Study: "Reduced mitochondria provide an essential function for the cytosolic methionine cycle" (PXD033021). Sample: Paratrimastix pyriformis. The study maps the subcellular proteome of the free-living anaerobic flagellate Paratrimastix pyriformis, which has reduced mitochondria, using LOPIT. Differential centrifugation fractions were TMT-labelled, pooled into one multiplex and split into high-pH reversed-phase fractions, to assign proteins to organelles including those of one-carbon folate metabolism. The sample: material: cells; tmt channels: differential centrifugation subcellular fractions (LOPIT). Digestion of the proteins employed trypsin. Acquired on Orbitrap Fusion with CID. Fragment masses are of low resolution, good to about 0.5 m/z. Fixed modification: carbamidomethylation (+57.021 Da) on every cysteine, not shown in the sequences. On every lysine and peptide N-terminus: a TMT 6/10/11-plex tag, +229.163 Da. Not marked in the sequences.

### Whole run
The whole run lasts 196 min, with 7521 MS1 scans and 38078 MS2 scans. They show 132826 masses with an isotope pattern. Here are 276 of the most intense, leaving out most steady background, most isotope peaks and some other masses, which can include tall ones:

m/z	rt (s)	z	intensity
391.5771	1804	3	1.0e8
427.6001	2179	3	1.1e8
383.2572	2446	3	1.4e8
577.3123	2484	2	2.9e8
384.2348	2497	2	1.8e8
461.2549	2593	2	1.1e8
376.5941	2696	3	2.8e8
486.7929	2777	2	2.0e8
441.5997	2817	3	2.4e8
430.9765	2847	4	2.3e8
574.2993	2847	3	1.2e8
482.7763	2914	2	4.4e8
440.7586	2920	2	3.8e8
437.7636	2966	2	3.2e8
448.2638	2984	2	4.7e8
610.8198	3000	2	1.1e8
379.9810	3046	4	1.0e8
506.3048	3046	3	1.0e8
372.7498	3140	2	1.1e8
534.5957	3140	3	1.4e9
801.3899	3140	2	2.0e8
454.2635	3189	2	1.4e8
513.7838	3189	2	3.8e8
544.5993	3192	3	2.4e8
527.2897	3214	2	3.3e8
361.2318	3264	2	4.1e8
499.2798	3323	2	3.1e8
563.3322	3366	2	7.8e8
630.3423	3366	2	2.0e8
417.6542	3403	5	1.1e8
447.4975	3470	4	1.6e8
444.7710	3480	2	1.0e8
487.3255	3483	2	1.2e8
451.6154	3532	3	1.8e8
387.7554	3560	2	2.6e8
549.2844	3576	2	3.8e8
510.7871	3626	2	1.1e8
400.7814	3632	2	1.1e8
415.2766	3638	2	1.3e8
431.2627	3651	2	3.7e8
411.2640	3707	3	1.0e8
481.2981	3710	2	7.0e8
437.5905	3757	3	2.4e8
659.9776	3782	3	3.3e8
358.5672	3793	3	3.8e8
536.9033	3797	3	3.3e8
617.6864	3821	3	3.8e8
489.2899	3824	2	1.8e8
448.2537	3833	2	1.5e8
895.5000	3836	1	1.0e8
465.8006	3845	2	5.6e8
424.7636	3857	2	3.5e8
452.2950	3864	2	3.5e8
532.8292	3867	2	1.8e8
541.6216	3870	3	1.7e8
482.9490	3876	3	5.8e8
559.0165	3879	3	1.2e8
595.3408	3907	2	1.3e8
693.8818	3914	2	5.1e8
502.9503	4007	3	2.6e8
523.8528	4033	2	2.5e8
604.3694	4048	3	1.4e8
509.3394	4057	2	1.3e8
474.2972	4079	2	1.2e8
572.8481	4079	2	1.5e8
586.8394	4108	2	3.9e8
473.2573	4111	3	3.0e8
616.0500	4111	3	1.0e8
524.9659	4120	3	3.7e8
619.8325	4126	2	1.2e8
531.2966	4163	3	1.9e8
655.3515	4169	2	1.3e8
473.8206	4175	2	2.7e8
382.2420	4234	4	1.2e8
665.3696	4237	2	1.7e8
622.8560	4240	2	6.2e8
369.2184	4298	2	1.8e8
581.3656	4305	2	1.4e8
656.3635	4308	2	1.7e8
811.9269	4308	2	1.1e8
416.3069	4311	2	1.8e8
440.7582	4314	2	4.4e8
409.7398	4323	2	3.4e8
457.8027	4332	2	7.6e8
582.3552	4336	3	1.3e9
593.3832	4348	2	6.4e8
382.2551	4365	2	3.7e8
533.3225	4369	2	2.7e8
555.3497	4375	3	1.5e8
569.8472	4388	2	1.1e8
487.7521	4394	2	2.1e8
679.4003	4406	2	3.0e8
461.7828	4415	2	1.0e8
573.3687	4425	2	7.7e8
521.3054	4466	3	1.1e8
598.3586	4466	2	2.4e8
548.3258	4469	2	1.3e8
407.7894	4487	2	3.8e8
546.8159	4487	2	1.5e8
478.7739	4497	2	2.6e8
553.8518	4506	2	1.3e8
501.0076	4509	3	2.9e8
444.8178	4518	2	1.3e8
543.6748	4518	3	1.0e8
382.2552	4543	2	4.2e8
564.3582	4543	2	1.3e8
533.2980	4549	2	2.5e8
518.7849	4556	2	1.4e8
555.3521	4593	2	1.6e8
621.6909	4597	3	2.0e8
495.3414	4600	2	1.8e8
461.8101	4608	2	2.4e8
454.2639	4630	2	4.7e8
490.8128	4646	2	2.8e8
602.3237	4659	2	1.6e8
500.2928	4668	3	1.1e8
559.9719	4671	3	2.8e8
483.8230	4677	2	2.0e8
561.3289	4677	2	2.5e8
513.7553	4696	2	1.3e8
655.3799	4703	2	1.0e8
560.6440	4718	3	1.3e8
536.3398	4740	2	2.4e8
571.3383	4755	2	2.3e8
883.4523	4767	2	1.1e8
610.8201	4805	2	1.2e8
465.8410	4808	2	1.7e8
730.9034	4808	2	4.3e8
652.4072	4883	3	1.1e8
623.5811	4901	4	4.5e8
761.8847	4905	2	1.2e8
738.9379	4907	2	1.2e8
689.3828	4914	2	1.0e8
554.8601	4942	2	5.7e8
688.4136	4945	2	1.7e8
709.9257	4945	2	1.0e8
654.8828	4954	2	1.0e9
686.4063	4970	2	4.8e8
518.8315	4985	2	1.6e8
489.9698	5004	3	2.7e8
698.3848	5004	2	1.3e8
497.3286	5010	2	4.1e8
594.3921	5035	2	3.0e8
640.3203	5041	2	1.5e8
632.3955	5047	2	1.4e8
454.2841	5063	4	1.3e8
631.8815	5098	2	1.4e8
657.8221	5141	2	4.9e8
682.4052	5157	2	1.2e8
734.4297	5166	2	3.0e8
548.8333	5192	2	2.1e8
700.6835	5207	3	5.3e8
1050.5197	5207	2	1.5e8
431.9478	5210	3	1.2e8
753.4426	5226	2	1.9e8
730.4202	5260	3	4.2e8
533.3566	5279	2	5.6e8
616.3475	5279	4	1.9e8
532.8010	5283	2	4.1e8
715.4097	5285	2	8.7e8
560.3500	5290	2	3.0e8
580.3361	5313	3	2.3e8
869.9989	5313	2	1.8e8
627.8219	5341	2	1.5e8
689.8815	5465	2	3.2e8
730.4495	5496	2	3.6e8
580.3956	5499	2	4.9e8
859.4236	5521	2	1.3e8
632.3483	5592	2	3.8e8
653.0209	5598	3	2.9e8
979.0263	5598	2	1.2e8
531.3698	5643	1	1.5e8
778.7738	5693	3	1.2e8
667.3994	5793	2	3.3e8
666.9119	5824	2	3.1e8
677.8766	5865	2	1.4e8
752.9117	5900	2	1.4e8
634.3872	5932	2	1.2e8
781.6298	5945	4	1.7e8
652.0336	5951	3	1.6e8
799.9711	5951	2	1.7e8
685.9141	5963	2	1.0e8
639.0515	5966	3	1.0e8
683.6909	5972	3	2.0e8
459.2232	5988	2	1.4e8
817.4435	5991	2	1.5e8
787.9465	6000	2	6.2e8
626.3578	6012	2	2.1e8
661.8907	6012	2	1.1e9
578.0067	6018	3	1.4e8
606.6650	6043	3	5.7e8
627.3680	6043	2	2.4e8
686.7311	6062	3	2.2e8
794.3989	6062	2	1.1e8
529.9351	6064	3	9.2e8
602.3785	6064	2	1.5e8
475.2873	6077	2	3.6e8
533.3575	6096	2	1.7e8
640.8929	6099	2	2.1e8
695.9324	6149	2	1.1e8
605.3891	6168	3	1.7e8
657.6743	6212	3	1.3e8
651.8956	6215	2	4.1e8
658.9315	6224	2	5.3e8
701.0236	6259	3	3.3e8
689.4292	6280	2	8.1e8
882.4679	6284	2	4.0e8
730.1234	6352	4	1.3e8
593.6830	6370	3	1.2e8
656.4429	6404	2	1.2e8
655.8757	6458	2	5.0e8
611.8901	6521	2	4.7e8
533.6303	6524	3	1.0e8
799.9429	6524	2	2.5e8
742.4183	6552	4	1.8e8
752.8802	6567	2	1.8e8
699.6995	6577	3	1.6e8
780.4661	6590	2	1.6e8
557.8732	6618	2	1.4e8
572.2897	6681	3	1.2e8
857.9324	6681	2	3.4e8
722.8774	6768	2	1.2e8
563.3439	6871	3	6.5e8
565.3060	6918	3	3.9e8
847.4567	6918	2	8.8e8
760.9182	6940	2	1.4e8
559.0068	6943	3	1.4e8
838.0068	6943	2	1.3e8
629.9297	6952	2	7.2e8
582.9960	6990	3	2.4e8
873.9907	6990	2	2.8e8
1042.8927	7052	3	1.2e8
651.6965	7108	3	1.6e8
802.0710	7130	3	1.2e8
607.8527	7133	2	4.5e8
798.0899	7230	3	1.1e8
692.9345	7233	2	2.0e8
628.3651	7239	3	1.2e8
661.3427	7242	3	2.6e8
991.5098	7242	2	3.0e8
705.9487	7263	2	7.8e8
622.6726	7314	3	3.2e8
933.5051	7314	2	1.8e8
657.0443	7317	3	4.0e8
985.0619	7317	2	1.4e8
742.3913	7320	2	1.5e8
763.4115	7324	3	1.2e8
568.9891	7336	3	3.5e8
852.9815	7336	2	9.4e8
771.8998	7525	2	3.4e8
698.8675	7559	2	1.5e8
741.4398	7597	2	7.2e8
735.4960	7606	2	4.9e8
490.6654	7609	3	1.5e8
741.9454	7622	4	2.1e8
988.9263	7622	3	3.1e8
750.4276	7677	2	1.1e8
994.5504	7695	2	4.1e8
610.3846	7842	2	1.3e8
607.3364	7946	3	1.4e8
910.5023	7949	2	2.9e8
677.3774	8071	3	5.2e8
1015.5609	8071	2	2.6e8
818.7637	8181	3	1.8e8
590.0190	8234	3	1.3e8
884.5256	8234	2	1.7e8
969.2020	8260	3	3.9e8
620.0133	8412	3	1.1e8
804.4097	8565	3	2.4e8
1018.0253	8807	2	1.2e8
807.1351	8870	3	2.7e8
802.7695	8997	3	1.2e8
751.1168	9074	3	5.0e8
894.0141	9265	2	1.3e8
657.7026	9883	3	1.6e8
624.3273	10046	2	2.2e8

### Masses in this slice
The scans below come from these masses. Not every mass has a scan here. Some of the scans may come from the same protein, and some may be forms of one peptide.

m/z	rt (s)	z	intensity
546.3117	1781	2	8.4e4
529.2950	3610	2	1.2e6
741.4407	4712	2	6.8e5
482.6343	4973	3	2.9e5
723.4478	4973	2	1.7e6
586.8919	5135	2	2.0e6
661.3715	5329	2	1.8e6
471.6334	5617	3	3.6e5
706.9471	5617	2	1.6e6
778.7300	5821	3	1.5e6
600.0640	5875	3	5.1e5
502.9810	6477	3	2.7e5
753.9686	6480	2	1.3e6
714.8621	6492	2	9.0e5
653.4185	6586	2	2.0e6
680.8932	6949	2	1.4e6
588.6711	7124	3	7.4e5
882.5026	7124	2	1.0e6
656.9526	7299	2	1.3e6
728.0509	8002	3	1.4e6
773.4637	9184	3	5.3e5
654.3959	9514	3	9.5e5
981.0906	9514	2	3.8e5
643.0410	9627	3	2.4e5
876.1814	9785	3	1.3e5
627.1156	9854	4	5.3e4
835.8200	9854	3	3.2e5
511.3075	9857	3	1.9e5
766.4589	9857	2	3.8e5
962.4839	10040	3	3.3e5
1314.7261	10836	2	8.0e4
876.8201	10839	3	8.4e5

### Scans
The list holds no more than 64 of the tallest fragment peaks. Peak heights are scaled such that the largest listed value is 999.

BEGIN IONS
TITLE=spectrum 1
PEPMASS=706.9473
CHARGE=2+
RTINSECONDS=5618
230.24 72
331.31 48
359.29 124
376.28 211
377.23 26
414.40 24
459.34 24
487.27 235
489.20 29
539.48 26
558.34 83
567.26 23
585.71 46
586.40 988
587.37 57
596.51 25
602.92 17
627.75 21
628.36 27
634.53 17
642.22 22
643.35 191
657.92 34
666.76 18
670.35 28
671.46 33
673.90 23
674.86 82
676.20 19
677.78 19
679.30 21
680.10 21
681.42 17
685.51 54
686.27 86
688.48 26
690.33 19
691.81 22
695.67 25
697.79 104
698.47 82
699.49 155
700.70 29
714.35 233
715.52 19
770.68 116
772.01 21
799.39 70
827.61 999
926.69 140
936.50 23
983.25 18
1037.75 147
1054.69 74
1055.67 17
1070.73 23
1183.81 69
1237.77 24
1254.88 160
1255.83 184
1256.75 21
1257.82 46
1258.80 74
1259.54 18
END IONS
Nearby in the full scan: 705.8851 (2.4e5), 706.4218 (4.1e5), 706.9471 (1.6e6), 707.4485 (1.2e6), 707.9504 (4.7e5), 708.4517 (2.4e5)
Sequence: EQVGALPLK
Certainty: near certain, 99%
Peak identities: {"a1": 331.31, "b1": 359.29, "y1": 376.28, "y1 isotope": 377.23, "y6^2+": 414.40, "a2": 459.34, "b2": 487.27, "a3": 558.34, "y3 or b3": 586.40, "b4": 643.35, "prec-H2O^2+": 697.79, "y4": 699.49, "b5": 714.35, "b5 isotope": 715.52, "y5": 770.68, "y6": 827.61, "y7": 926.69, "b8 or y8-NH3": 1037.75, "y8": 1054.69, "y8 isotope": 1055.67}

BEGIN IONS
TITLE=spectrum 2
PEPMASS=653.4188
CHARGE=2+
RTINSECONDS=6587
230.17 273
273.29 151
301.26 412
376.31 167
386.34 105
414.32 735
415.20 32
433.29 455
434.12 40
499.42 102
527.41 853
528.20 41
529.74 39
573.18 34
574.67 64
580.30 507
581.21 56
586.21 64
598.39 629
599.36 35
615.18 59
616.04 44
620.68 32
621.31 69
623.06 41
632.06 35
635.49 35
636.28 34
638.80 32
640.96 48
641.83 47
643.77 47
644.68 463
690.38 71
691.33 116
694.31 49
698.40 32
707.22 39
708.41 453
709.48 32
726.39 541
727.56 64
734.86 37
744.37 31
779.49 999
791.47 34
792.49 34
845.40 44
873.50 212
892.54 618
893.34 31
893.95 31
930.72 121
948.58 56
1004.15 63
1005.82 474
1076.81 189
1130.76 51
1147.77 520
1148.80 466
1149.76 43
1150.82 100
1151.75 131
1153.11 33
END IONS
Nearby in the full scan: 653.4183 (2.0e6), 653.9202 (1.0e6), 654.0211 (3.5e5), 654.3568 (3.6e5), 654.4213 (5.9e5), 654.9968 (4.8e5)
Sequence: ALLAQFGK
Certainty: near certain, 99%
Peak identities: {"a1": 273.29, "b1": 301.26, "y1": 376.31, "a2": 386.34, "b2": 414.32, "y2": 433.29, "y2 isotope": 434.12, "a3": 499.42, "b3": 527.41, "y3": 580.30, "y3 isotope": 581.21, "b4": 598.39, "b4 isotope": 599.36, "prec-H2O^2+": 644.68, "y4-H2O": 690.38, "y4-NH3": 691.33, "y4": 708.41, "b5": 726.39, "b5 isotope": 727.56, "y5": 779.49, "b6": 873.50, "y6": 892.54, "y6 isotope": 893.34, "b7": 930.72, "y7": 1005.82}

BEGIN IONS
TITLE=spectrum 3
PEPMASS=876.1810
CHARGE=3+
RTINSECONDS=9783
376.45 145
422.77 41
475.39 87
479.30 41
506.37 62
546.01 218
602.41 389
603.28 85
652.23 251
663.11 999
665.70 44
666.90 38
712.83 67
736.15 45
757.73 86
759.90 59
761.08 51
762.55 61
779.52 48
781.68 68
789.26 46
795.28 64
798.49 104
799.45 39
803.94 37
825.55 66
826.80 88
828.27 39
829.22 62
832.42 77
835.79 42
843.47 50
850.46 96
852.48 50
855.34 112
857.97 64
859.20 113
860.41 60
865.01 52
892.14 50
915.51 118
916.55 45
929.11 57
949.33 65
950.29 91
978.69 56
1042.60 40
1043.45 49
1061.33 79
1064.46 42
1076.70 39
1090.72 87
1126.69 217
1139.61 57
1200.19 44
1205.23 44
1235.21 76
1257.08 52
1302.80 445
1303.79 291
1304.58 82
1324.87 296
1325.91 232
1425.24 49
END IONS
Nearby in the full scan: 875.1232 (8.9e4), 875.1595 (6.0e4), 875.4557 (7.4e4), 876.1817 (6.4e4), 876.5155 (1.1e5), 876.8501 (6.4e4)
Sequence: LTSMVTDLIVPPVQAAASQVK
Certainty: very likely, 90%
Peak identities: {"y1": 376.45, "y2": 475.39, "b8^2+": 546.01, "b9^2+": 602.41, "b10^2+": 652.23, "y11^2+": 663.11, "b13^2+": 798.49, "y14^2+": 825.55, "y6": 832.42, "b19^2+": 1076.70, "b8": 1090.72, "b10": 1302.80, "b10 isotope": 1303.79, "y11": 1324.87, "y11 isotope": 1325.91}

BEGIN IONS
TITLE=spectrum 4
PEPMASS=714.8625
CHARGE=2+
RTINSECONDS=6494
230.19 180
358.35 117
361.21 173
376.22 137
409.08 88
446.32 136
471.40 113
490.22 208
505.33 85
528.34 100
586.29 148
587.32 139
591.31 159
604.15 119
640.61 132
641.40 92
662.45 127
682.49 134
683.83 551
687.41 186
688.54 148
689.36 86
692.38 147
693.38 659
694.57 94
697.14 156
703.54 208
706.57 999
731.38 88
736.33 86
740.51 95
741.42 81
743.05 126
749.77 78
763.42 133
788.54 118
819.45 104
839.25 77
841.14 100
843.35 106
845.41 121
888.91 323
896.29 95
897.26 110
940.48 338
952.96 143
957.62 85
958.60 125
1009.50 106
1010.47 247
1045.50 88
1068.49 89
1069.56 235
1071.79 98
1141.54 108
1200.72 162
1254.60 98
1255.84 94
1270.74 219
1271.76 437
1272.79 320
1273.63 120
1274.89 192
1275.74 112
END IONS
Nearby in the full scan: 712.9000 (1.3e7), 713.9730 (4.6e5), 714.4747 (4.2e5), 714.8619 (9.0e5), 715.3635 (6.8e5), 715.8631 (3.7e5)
Sequence: METFTGLMNR
Certainty: very likely, 90%
Peak identities: {"b1": 361.21, "b2": 490.22, "b3": 591.31, "b5": 839.25, "b6": 896.29, "b7": 1009.50, "y9": 1068.49, "b9": 1254.60}

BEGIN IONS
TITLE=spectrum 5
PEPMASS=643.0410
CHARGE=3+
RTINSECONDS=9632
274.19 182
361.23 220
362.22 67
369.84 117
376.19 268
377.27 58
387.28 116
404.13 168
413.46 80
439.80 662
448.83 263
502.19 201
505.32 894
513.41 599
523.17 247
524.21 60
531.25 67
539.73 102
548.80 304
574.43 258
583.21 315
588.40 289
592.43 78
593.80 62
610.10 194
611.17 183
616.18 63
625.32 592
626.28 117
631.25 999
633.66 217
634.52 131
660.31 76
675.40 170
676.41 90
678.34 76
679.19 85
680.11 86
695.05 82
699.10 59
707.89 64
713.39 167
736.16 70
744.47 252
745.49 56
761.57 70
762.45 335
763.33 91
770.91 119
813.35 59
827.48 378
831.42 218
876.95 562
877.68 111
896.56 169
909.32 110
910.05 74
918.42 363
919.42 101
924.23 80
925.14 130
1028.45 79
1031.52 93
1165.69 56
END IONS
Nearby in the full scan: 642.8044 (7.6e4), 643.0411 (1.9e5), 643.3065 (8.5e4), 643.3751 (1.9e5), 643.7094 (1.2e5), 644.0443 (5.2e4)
Sequence: LGIPQSALSSLEDLVR
Certainty: near certain, 99%
Peak identities: {"y2": 274.19, "y3": 387.28, "y4": 502.19, "b8^2+": 505.32, "b3": 513.41, "b9-H2O^2+": 539.73, "b9^2+": 548.80, "b10-H2O^2+": 583.21, "y5": 631.25, "y13^2+": 707.89, "b12^2+": 713.39, "y6": 744.47, "y6 isotope": 745.49, "b13^2+": 770.91, "y7-H2O": 813.35, "b14^2+": 827.48, "y7": 831.42, "b15^2+": 876.95, "b7": 896.56, "y8": 918.42, "y8 isotope": 919.42, "y9": 1031.52, "b10-H2O": 1165.69}

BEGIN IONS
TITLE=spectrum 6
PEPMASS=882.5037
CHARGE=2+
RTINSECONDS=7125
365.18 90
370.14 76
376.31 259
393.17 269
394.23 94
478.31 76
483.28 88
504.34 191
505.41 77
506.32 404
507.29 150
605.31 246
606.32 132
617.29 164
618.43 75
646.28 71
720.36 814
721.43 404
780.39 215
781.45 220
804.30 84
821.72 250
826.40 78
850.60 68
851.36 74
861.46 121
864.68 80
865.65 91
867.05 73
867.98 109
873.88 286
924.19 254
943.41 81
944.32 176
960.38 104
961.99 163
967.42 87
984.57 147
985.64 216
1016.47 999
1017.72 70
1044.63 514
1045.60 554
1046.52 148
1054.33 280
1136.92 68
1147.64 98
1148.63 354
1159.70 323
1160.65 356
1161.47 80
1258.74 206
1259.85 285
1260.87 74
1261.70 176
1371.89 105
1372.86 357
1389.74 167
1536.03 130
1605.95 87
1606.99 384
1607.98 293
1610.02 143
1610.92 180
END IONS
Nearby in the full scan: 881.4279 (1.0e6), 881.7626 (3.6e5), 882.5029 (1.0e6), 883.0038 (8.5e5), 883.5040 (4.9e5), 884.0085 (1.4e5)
Sequence: YLVDTYYLQK
Certainty: near certain, 99%
Peak identities: {"a1": 365.18, "y1": 376.31, "b1": 393.17, "b1 isotope": 394.23, "a2": 478.31, "y2": 504.34, "y2 isotope": 505.41, "b2": 506.32, "b2 isotope": 507.29, "b3": 605.31, "y3": 617.29, "y3 isotope": 618.43, "b4": 720.36, "b4 isotope": 721.43, "y4": 780.39, "y5": 943.41, "b6": 984.57, "y6": 1044.63, "b7": 1147.64, "y7": 1159.70, "y8": 1258.74, "y9": 1371.89}

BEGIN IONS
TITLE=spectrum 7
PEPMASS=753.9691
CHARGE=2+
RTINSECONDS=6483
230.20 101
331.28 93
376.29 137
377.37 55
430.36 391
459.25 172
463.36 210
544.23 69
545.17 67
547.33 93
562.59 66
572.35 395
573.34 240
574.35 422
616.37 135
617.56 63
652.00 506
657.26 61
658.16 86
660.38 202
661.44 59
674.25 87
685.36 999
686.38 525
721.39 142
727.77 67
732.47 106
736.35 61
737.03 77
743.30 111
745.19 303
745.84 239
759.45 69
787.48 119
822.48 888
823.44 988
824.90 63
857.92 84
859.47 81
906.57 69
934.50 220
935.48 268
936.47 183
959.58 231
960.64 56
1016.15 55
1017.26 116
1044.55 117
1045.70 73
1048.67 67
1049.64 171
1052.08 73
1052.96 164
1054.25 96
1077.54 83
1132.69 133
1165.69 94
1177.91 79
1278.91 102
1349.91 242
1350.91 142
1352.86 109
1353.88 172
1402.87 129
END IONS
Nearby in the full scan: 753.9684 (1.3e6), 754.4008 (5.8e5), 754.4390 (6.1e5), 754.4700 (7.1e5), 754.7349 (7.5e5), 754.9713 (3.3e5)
Sequence: TQLLPYVSK
Certainty: near certain, 99%
Peak identities: {"b1": 331.28, "y1": 376.29, "b2": 459.25, "y2": 463.36, "b3": 572.35, "b4": 685.36, "b4 isotope": 686.38, "prec-H2O^2+": 745.19, "y5": 822.48, "y6": 935.48, "y6 isotope": 936.47, "b7": 1044.55, "b7 isotope": 1045.70, "y7": 1048.67}

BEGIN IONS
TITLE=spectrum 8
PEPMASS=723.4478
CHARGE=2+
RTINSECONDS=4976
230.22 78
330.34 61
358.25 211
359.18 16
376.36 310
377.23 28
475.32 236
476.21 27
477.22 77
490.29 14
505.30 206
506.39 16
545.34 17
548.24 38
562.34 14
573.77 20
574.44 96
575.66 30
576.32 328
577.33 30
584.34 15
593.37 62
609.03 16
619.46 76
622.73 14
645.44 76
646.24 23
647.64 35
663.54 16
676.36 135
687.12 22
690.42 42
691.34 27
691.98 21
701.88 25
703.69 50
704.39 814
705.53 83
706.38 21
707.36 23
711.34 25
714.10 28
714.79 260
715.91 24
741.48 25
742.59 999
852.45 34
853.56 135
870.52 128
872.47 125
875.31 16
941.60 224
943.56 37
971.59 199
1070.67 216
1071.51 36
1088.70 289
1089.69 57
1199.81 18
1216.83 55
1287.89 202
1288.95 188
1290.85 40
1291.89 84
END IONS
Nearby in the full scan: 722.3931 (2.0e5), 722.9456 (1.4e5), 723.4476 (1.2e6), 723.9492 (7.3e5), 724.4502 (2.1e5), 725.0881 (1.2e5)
Sequence: QFAQPAVVK
Certainty: near certain, 99%
Peak identities: {"a1": 330.34, "b1": 358.25, "y1": 376.36, "y1 isotope": 377.23, "y2": 475.32, "y2 isotope": 476.21, "a2": 477.22, "b2": 505.30, "b2 isotope": 506.39, "a3": 548.24, "y3": 574.44, "b3": 576.32, "b3 isotope": 577.33, "y4": 645.44, "a4": 676.36, "b4": 704.39, "b4 isotope": 705.53, "y5": 742.59, "y6-NH3": 853.56, "y6": 870.52, "b6": 872.47, "y7": 941.60, "a7": 943.56, "b7": 971.59, "b8": 1070.67, "b8 isotope": 1071.51, "y8": 1088.70, "y8 isotope": 1089.69}

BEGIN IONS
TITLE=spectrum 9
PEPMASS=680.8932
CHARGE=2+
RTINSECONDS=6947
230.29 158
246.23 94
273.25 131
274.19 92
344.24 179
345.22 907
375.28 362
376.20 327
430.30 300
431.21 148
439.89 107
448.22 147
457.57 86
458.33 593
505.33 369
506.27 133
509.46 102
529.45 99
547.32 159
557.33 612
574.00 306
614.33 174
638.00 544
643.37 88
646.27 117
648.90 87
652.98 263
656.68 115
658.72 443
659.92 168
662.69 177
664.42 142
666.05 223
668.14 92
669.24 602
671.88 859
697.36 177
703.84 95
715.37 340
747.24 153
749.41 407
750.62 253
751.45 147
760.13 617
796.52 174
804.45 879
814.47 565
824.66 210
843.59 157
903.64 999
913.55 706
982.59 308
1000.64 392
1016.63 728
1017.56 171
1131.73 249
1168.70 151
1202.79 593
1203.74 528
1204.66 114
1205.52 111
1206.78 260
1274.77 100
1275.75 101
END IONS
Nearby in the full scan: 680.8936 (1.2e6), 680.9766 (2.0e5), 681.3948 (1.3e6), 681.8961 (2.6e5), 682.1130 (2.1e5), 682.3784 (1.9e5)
Sequence: DIVGTVVSWR
Certainty: near certain, 99%
Peak identities: {"y2-NH3": 344.24, "b1": 345.22, "a2": 430.30, "y3": 448.22, "b2": 458.33, "a3": 529.45, "y4": 547.32, "b3": 557.33, "b4": 614.33, "y5": 646.27, "prec-H2O^2+": 671.88, "b5-H2O": 697.36, "b5": 715.37, "b6-H2O": 796.52, "y7": 804.45, "b6": 814.47, "y8": 903.64, "b7": 913.55, "b8-H2O": 982.59, "b8": 1000.64, "y9": 1016.63, "y9 isotope": 1017.56, "b9-H2O": 1168.70}

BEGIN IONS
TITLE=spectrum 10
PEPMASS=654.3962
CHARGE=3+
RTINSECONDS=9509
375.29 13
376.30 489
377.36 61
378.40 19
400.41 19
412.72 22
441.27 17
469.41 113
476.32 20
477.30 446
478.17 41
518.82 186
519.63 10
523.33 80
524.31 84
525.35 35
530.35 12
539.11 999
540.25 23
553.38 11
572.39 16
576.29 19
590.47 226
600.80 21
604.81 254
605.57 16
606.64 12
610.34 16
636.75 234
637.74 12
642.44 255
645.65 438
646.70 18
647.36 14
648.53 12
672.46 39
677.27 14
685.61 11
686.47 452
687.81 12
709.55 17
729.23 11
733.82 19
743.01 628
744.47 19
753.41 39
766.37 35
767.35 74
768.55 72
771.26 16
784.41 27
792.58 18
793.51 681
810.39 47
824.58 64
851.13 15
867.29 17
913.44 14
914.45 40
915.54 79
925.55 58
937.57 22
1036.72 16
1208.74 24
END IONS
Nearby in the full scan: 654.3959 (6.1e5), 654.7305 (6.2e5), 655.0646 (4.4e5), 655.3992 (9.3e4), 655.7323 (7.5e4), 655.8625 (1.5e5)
Sequence: AVPLVDLVDGYITK
Certainty: near certain, 99%
Peak identities: {"y1": 376.30, "b7^2+ or a3": 469.41, "y2": 477.30, "y2 isotope": 478.17, "b8^2+": 518.82, "y3": 590.47, "b10^2+": 604.81, "b11^2+": 686.47, "b12^2+": 743.01, "y4": 753.41, "b13-H2O^2+": 784.41, "b13^2+": 793.51, "y5": 810.39, "b6": 824.58, "y6": 925.55, "b7": 937.57, "b8": 1036.72, "b10": 1208.74}

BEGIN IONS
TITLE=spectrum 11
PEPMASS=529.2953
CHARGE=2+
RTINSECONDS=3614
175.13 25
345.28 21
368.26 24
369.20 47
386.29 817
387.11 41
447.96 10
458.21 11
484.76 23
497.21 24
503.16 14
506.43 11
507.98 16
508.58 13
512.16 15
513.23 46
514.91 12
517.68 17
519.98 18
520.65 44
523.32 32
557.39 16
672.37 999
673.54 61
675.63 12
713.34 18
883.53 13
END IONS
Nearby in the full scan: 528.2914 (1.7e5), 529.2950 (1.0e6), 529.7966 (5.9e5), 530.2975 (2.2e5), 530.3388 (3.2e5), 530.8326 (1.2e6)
Sequence: DLVDPNR
Certainty: very likely, 85%
Peak identities: {"y1": 175.13, "b1": 345.28, "y3-H2O": 368.26, "y3-NH3": 369.20, "y3": 386.29, "y3 isotope": 387.11, "b3": 557.39, "b4": 672.37, "b4 isotope": 673.54, "b6": 883.53}

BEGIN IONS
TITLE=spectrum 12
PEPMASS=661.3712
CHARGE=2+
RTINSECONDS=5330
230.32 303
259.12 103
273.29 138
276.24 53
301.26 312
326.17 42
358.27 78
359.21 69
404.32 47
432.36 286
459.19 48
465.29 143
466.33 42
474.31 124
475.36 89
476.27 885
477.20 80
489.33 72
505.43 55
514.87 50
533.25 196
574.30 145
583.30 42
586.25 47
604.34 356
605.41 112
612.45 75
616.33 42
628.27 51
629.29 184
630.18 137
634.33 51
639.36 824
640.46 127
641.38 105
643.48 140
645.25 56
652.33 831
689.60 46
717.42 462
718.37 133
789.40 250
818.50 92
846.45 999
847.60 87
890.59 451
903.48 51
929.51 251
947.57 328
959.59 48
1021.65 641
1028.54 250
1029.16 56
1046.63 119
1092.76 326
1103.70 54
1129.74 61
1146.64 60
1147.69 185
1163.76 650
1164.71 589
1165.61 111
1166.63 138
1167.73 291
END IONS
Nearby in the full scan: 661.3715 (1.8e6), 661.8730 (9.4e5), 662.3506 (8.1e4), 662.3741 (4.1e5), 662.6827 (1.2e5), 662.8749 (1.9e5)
Sequence: AMTALETVTR
Certainty: near certain, 99%
Peak identities: {"y2-NH3": 259.12, "a1": 273.29, "y2": 276.24, "b1": 301.26, "y3-NH3": 358.27, "a2": 404.32, "b2": 432.36, "y4-NH3": 459.19, "y4": 476.27, "y4 isotope": 477.20, "a3": 505.43, "b3": 533.25, "b4-H2O": 586.25, "b4": 604.34, "prec-H2O^2+": 652.33, "b5": 717.42, "y7": 789.40, "a6": 818.50, "b6": 846.45, "b6 isotope": 847.60, "y8": 890.59, "b7-H2O": 929.51, "b7": 947.57, "y9": 1021.65, "b8-H2O": 1028.54, "b8": 1046.63, "b9-H2O": 1129.74, "b9": 1147.69}

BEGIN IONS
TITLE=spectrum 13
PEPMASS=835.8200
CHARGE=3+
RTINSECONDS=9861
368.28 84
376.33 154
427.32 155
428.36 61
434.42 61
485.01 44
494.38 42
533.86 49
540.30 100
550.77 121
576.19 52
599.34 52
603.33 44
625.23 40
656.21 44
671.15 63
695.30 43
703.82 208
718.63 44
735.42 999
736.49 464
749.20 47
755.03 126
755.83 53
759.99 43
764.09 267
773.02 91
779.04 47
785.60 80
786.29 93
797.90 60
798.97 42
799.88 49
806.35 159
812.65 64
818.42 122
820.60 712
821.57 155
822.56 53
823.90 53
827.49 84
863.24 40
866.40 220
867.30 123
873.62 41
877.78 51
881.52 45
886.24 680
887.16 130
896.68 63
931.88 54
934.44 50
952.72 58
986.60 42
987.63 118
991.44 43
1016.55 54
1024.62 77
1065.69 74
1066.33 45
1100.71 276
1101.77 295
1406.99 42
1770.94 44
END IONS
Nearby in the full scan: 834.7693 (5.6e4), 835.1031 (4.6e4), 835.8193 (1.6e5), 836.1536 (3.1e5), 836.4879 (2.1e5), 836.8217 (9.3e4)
Sequence: VATSALTNLPITDLMPYVK
Certainty: very likely, 90%
Peak identities: {"y4^2+": 368.28, "y1": 376.33, "b9^2+": 550.77, "b10^2+": 599.34, "y10^2+": 703.82, "y4": 735.42, "y4 isotope": 736.49, "b13-H2O^2+": 755.03, "y11^2+": 759.99, "b13^2+": 764.09, "b14^2+": 820.60, "y5": 866.40, "y5 isotope": 867.30, "b7": 873.62, "b15^2+": 886.24, "b8": 987.63, "b18^2+": 1065.69, "b9": 1100.71, "b15": 1770.94}

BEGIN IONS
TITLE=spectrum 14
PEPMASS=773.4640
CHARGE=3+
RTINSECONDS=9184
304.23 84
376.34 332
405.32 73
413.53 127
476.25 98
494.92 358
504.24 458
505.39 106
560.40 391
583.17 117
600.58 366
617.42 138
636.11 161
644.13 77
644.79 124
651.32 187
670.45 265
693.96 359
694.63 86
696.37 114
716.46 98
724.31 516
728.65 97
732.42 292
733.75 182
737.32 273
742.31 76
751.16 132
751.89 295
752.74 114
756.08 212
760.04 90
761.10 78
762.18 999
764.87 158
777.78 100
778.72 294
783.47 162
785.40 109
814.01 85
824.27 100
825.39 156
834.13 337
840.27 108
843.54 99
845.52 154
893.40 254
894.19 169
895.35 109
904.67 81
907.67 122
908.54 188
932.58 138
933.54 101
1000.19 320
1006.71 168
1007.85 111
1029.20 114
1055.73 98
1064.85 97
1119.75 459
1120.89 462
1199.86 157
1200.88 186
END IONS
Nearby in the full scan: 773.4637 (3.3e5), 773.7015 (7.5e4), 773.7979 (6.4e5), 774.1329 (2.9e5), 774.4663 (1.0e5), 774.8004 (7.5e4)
Sequence: VTQALTYLPAVSLDLQK
Certainty: near certain, 99%
Peak identities: {"y1": 376.34, "y2": 504.24, "y2 isotope": 505.39, "b8^2+": 560.40, "y9^2+": 600.58, "y3": 617.42, "b10^2+": 644.79, "b11^2+": 693.96, "b12-H2O^2+": 728.65, "y4": 732.42, "b5": 742.31, "b6": 843.54, "y5 or y13^2+": 845.52, "y6": 932.58, "y6 isotope": 933.54, "b7": 1006.71, "b7 isotope": 1007.85, "b8": 1119.75, "y9": 1199.86}

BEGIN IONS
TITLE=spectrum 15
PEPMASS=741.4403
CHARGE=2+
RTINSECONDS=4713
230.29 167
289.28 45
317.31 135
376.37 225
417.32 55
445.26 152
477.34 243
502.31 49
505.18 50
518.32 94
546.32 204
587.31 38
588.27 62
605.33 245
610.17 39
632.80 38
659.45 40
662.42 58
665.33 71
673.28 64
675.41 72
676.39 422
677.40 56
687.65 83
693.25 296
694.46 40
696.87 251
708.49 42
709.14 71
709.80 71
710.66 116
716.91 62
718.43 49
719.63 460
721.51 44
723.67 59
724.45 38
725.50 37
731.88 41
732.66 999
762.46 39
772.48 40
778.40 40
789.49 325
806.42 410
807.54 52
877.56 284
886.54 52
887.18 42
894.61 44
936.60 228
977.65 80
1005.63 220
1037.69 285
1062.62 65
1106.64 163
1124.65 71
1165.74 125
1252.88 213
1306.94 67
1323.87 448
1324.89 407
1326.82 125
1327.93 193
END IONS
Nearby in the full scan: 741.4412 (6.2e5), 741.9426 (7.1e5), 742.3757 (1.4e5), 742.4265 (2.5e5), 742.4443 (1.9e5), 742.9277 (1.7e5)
Sequence: SQTFLAQTK
Certainty: near certain, 99%
Peak identities: {"a1": 289.28, "b1": 317.31, "y1": 376.37, "a2": 417.32, "b2": 445.26, "y2": 477.34, "a3": 518.32, "b3": 546.32, "y3-H2O": 587.31, "y3": 605.33, "y4-NH3": 659.45, "b4-H2O": 675.41, "y4": 676.39, "y4 isotope": 677.40, "b4": 693.25, "prec-H2O^2+": 732.66, "y5-NH3": 772.48, "y5": 789.49, "b5": 806.42, "b5 isotope": 807.54, "b6": 877.56, "y6": 936.60, "b7": 1005.63, "y7": 1037.69, "b8": 1106.64, "y8": 1165.74}

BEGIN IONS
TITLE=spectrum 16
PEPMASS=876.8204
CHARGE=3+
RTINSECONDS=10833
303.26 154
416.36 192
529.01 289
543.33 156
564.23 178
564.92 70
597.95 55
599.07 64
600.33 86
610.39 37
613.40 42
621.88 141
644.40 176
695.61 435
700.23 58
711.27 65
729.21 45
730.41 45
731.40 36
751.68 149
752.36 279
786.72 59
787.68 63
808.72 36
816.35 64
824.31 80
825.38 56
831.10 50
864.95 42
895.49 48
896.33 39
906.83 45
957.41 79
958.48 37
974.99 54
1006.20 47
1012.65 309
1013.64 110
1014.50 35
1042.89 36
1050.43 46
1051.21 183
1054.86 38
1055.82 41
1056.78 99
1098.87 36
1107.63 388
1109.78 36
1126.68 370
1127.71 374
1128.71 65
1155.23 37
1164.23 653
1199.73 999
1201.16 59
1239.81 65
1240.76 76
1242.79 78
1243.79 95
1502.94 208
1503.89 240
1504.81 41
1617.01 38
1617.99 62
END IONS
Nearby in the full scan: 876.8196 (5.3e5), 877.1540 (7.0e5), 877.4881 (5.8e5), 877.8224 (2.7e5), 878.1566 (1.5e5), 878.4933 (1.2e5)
Sequence: TLVTPTDVADFINPVSEALLAGR
Certainty: near certain, 99%
Peak identities: {"y3": 303.26, "y4": 416.36, "b8^2+": 529.01, "b3": 543.33, "y11^2+": 564.23, "y6": 600.33, "b10^2+": 621.88, "b4": 644.40, "b11^2+": 695.61, "y14^2+": 751.68, "b12^2+": 752.36, "y8": 816.35, "b7": 957.41, "b7 isotope": 958.48, "b17-H2O^2+": 1006.20, "y10": 1012.65, "y10 isotope": 1013.64, "b8": 1056.78, "y11": 1126.68, "b9": 1127.71, "b9 isotope": 1128.71, "y12": 1239.81, "b10": 1242.79, "b12": 1502.94, "b12 isotope": 1503.89, "b13": 1617.01}

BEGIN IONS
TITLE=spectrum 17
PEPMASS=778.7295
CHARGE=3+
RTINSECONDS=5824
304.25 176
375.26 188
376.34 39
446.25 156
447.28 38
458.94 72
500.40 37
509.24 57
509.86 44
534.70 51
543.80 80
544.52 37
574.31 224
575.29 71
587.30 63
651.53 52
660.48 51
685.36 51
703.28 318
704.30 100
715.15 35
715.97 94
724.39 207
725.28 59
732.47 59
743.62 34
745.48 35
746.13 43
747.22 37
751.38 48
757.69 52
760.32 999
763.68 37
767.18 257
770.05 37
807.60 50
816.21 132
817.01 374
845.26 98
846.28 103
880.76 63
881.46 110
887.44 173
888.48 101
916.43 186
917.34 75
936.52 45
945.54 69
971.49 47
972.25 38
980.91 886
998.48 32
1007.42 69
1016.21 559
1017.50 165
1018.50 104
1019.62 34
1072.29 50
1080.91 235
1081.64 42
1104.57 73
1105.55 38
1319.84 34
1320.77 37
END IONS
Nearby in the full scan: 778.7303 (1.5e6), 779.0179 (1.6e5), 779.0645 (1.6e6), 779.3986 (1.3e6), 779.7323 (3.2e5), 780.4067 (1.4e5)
Sequence: QATSDLATSSQQALEQAAER
Certainty: near certain, 99%
Peak identities: {"y2": 304.25, "y3": 375.26, "y3 isotope": 376.34, "y4": 446.25, "y4 isotope": 447.28, "y5": 574.31, "y5 isotope": 575.29, "b10-H2O^2+": 587.30, "b11^2+": 660.48, "y6-H2O": 685.36, "y6": 703.28, "y6 isotope": 704.30, "b12^2+": 724.39, "b5": 732.47, "y14^2+": 745.48, "b13^2+": 760.32, "b14^2+ or y7": 816.21, "y8": 887.44, "b7": 916.43, "b7 isotope": 917.34, "b17-H2O^2+": 971.49, "b17^2+": 980.91, "y9-NH3": 998.48, "b18^2+": 1016.21, "b8": 1017.50, "b8 isotope": 1018.50, "b19^2+": 1080.91, "b9": 1104.57, "b9 isotope": 1105.55}

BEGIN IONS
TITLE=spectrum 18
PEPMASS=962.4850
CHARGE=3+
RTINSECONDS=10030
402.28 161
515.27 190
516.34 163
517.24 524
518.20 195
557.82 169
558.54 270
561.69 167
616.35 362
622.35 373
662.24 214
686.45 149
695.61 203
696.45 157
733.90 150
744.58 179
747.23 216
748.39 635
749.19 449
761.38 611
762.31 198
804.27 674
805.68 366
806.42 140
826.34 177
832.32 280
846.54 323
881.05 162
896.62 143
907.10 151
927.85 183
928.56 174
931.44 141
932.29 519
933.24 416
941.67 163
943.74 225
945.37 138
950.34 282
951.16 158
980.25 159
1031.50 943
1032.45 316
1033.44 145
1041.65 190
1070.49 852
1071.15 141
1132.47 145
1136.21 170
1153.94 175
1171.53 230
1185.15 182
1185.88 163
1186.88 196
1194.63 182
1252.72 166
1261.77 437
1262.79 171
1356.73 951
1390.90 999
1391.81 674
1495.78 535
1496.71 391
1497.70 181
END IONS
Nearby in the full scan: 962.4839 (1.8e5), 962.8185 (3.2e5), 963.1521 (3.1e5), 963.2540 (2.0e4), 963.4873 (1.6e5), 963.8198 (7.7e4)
Sequence: VDAFVAQATEEPFGYVQGMVDQVR
Certainty: near certain, 99%
Peak identities: {"y3": 402.28, "b3": 515.27, "y4": 517.24, "y4 isotope": 518.20, "y5": 616.35, "b4": 662.24, "b12^2+": 744.58, "y6": 747.23, "y13^2+": 748.39, "b5": 761.38, "b5 isotope": 762.31, "y7": 804.27, "b6": 832.32, "b14^2+": 846.54, "y16^2+ or b15^2+": 927.85, "y8": 932.29, "y9 or b8": 1031.50, "b17^2+": 1041.65, "b18^2+": 1070.49, "b9": 1132.47, "b20^2+": 1185.15, "y21^2+": 1185.88, "y10": 1194.63, "b10": 1261.77, "b10 isotope": 1262.79, "b11": 1390.90, "b11 isotope": 1391.81, "y13": 1495.78, "y13 isotope": 1496.71}

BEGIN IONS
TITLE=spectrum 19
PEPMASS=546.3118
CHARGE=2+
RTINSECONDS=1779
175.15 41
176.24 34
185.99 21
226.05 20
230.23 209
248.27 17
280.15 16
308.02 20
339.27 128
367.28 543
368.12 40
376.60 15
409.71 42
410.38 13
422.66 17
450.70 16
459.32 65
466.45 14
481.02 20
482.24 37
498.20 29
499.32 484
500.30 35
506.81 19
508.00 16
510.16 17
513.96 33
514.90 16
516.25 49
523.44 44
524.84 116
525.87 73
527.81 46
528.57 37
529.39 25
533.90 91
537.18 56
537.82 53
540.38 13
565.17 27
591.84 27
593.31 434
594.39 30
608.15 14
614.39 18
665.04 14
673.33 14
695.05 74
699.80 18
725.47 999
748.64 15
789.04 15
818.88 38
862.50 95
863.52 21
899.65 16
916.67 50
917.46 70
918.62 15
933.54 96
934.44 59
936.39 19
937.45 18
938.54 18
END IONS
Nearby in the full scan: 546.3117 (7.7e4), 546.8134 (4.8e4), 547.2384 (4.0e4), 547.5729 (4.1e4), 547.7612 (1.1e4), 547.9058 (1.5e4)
Sequence: unidentified

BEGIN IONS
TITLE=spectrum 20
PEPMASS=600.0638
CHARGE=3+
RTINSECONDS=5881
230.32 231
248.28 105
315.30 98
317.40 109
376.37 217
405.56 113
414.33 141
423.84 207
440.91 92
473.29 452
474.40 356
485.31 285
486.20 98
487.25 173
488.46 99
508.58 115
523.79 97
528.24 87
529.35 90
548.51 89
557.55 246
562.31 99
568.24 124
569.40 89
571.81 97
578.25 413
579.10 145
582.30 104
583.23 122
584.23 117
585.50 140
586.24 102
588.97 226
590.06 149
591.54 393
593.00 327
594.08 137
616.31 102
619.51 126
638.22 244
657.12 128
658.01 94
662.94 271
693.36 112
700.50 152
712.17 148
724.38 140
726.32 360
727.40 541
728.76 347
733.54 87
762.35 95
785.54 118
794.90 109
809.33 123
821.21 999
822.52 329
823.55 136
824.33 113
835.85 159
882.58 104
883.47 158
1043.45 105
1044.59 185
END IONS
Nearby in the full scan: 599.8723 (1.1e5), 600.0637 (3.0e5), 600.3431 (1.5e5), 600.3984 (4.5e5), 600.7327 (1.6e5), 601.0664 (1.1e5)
Sequence: LAALPQELKK
Certainty: likely, 80%
Peak identities: {"a1": 315.30, "y1": 376.37, "b2": 414.33, "b3": 485.31, "b3 isotope": 486.20, "b9^2+": 712.17, "y9^2+": 728.76, "y2": 733.54}

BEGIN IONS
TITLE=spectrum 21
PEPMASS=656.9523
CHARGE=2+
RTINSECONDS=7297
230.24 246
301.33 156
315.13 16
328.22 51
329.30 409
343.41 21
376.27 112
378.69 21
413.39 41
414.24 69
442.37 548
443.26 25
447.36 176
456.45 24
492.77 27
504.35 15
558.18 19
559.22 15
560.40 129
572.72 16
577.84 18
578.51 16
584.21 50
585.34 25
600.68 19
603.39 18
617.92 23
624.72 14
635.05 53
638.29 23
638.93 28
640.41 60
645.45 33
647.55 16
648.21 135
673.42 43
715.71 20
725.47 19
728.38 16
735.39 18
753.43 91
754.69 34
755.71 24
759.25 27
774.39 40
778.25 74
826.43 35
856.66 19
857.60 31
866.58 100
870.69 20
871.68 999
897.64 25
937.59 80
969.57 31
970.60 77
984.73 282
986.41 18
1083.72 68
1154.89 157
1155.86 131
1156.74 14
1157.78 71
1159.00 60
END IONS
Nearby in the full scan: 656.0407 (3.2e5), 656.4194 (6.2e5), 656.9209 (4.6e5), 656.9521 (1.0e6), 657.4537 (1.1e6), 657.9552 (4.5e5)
Sequence: VLPTLLAK
Certainty: near certain, 99%
Peak identities: {"a1": 301.33, "b1": 329.30, "y1": 376.27, "a2": 414.24, "b2": 442.37, "b2 isotope": 443.26, "y2": 447.36, "y7^2+": 492.77, "y3": 560.40, "b4": 640.41, "prec-H2O^2+": 648.21, "y4": 673.42, "b5": 753.43, "y5": 774.39, "b6": 866.58, "y6": 871.68, "b7": 937.59, "y7": 984.73}

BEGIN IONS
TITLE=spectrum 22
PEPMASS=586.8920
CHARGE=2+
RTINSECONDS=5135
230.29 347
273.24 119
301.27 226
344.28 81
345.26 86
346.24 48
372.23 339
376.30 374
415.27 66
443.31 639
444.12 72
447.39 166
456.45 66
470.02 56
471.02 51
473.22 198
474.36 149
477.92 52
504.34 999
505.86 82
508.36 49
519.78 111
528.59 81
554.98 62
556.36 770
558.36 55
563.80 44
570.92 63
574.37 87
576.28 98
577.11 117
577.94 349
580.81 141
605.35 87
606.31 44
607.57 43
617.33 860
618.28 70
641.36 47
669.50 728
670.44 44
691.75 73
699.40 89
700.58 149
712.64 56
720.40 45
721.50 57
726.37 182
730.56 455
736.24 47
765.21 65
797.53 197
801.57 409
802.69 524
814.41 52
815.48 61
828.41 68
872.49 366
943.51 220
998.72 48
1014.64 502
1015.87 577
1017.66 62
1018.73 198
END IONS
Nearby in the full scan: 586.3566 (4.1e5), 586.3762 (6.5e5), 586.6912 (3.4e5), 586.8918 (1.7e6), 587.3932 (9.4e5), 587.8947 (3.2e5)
Sequence: AAAILGAK
Certainty: near certain, 99%
Peak identities: {"a1": 273.24, "b1": 301.27, "a2": 344.28, "b2": 372.23, "y1": 376.30, "a3": 415.27, "b3": 443.31, "b3 isotope": 444.12, "y2": 447.39, "y3": 504.34, "b4": 556.36, "prec-H2O^2+": 577.94, "y4": 617.33, "y4 isotope": 618.28, "b5": 669.50, "b5 isotope": 670.44, "b6": 726.37, "y5": 730.56, "b7": 797.53, "y6": 801.57, "y7": 872.49}

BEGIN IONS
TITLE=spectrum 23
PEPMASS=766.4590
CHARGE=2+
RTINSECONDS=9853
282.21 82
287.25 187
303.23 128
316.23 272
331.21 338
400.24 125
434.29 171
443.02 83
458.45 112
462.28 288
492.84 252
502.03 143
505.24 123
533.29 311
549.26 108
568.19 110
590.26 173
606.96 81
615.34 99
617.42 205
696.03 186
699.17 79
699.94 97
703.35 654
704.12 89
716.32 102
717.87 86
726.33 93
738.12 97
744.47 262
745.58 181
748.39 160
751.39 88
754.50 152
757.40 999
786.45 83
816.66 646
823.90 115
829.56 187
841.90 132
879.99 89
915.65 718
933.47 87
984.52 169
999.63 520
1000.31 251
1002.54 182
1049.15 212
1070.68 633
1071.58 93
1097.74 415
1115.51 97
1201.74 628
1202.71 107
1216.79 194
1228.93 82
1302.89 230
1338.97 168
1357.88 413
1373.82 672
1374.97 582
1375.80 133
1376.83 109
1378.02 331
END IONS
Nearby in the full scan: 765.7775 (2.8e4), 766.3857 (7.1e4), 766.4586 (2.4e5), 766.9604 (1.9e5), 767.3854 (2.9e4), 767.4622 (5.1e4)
Sequence: TMAGLLVSLLER
Certainty: near certain, 99%
Peak identities: {"a1": 303.23, "b1": 331.21, "y3-NH3": 400.24, "a2": 434.29, "b2": 462.28, "a3": 505.24, "b3": 533.29, "b4": 590.26, "y5": 617.42, "b5": 703.35, "y6": 716.32, "prec-H2O^2+": 757.40, "b6": 816.66, "y7": 829.56, "b7": 915.65, "b8-H2O": 984.52, "y9": 999.63, "b8": 1002.54, "y10": 1070.68, "y10 isotope": 1071.58, "b9-H2O": 1097.74, "y11": 1201.74, "y11 isotope": 1202.71, "b10": 1228.93, "b11": 1357.88}

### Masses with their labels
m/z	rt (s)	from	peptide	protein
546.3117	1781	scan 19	not assigned	-
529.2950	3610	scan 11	DLVDPNR	Uncharacterized protein (A0ABQ8US66)
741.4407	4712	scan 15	SQTFLAQTK	Uncharacterized protein (A0ABQ8US66)
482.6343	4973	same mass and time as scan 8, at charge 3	QFAQPAVVK	Uncharacterized protein (A0ABQ8US66)
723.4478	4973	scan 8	QFAQPAVVK	Uncharacterized protein (A0ABQ8US66)
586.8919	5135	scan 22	AAAILGAK	Uncharacterized protein (A0ABQ8US66)
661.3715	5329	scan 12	AMTALETVTR	Uncharacterized protein (A0ABQ8US66)
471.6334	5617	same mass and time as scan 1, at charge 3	EQVGALPLK	Uncharacterized protein (A0ABQ8US66)
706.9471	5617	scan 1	EQVGALPLK	Uncharacterized protein (A0ABQ8US66)
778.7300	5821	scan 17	QATSDLATSSQQALEQAAER	Uncharacterized protein (A0ABQ8US66)
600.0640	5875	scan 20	LAALPQELKK (uncertain)	Uncharacterized protein (A0ABQ8US66), if the peptide is right
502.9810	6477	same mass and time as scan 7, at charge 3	TQLLPYVSK	Uncharacterized protein (A0ABQ8US66)
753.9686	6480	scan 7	TQLLPYVSK	Uncharacterized protein (A0ABQ8US66)
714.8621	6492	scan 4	METFTGLMNR	Uncharacterized protein (A0ABQ8US66)
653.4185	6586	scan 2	ALLAQFGK	Uncharacterized protein (A0ABQ8US66)
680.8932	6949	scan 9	DIVGTVVSWR	Uncharacterized protein (A0ABQ8US66)
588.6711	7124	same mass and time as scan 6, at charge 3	YLVDTYYLQK	Uncharacterized protein (A0ABQ8US66)
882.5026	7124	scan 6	YLVDTYYLQK	Uncharacterized protein (A0ABQ8US66)
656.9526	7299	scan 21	VLPTLLAK	Uncharacterized protein (A0ABQ8US66)
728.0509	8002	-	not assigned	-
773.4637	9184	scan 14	VTQALTYLPAVSLDLQK	Uncharacterized protein (A0ABQ8US66)
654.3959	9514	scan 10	AVPLVDLVDGYITK	Uncharacterized protein (A0ABQ8US66)
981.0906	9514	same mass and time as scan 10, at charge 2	AVPLVDLVDGYITK	Uncharacterized protein (A0ABQ8US66)
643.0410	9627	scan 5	LGIPQSALSSLEDLVR	Uncharacterized protein (A0ABQ8US66)
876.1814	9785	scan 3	LTSMVTDLIVPPVQAAASQVK	Uncharacterized protein (A0ABQ8US66)
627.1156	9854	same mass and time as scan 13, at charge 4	VATSALTNLPITDLMPYVK	Uncharacterized protein (A0ABQ8US66)
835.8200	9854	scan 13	VATSALTNLPITDLMPYVK	Uncharacterized protein (A0ABQ8US66)
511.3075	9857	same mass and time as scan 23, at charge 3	TMAGLLVSLLER	Uncharacterized protein (A0ABQ8US66)
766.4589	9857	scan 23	TMAGLLVSLLER	Uncharacterized protein (A0ABQ8US66)
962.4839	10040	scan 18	VDAFVAQATEEPFGYVQGMVDQVR	Uncharacterized protein (A0ABQ8US66)
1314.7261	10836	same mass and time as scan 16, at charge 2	TLVTPTDVADFINPVSEALLAGR	Uncharacterized protein (A0ABQ8US66)
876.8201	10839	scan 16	TLVTPTDVADFINPVSEALLAGR	Uncharacterized protein (A0ABQ8US66)

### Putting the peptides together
- Scans 1, 2, 3, 4, 5, 6, 7, 8, 9, 10, 11, 12, 13, 14, 15, 16, 17, 18, 21, 22 and 23: 21 peptides of Uncharacterized protein (PAPYR_1802, A0ABQ8US66). These scans cover residues 884-903, 1237-1250, 1291-1299, 1393-1416, 1508-1517, 1737-1743, 1904-1911, 1950-1958, 2091-2099, 2380-2389, 3228-3252, 3850-3861, 3881-3888, 3961-3983, 4507-4514, 4663-4672, 5108-5126, 5357-5366, 5492-5512 and 5583-5599 of its 9875 residues. Scan 20 may belong here too.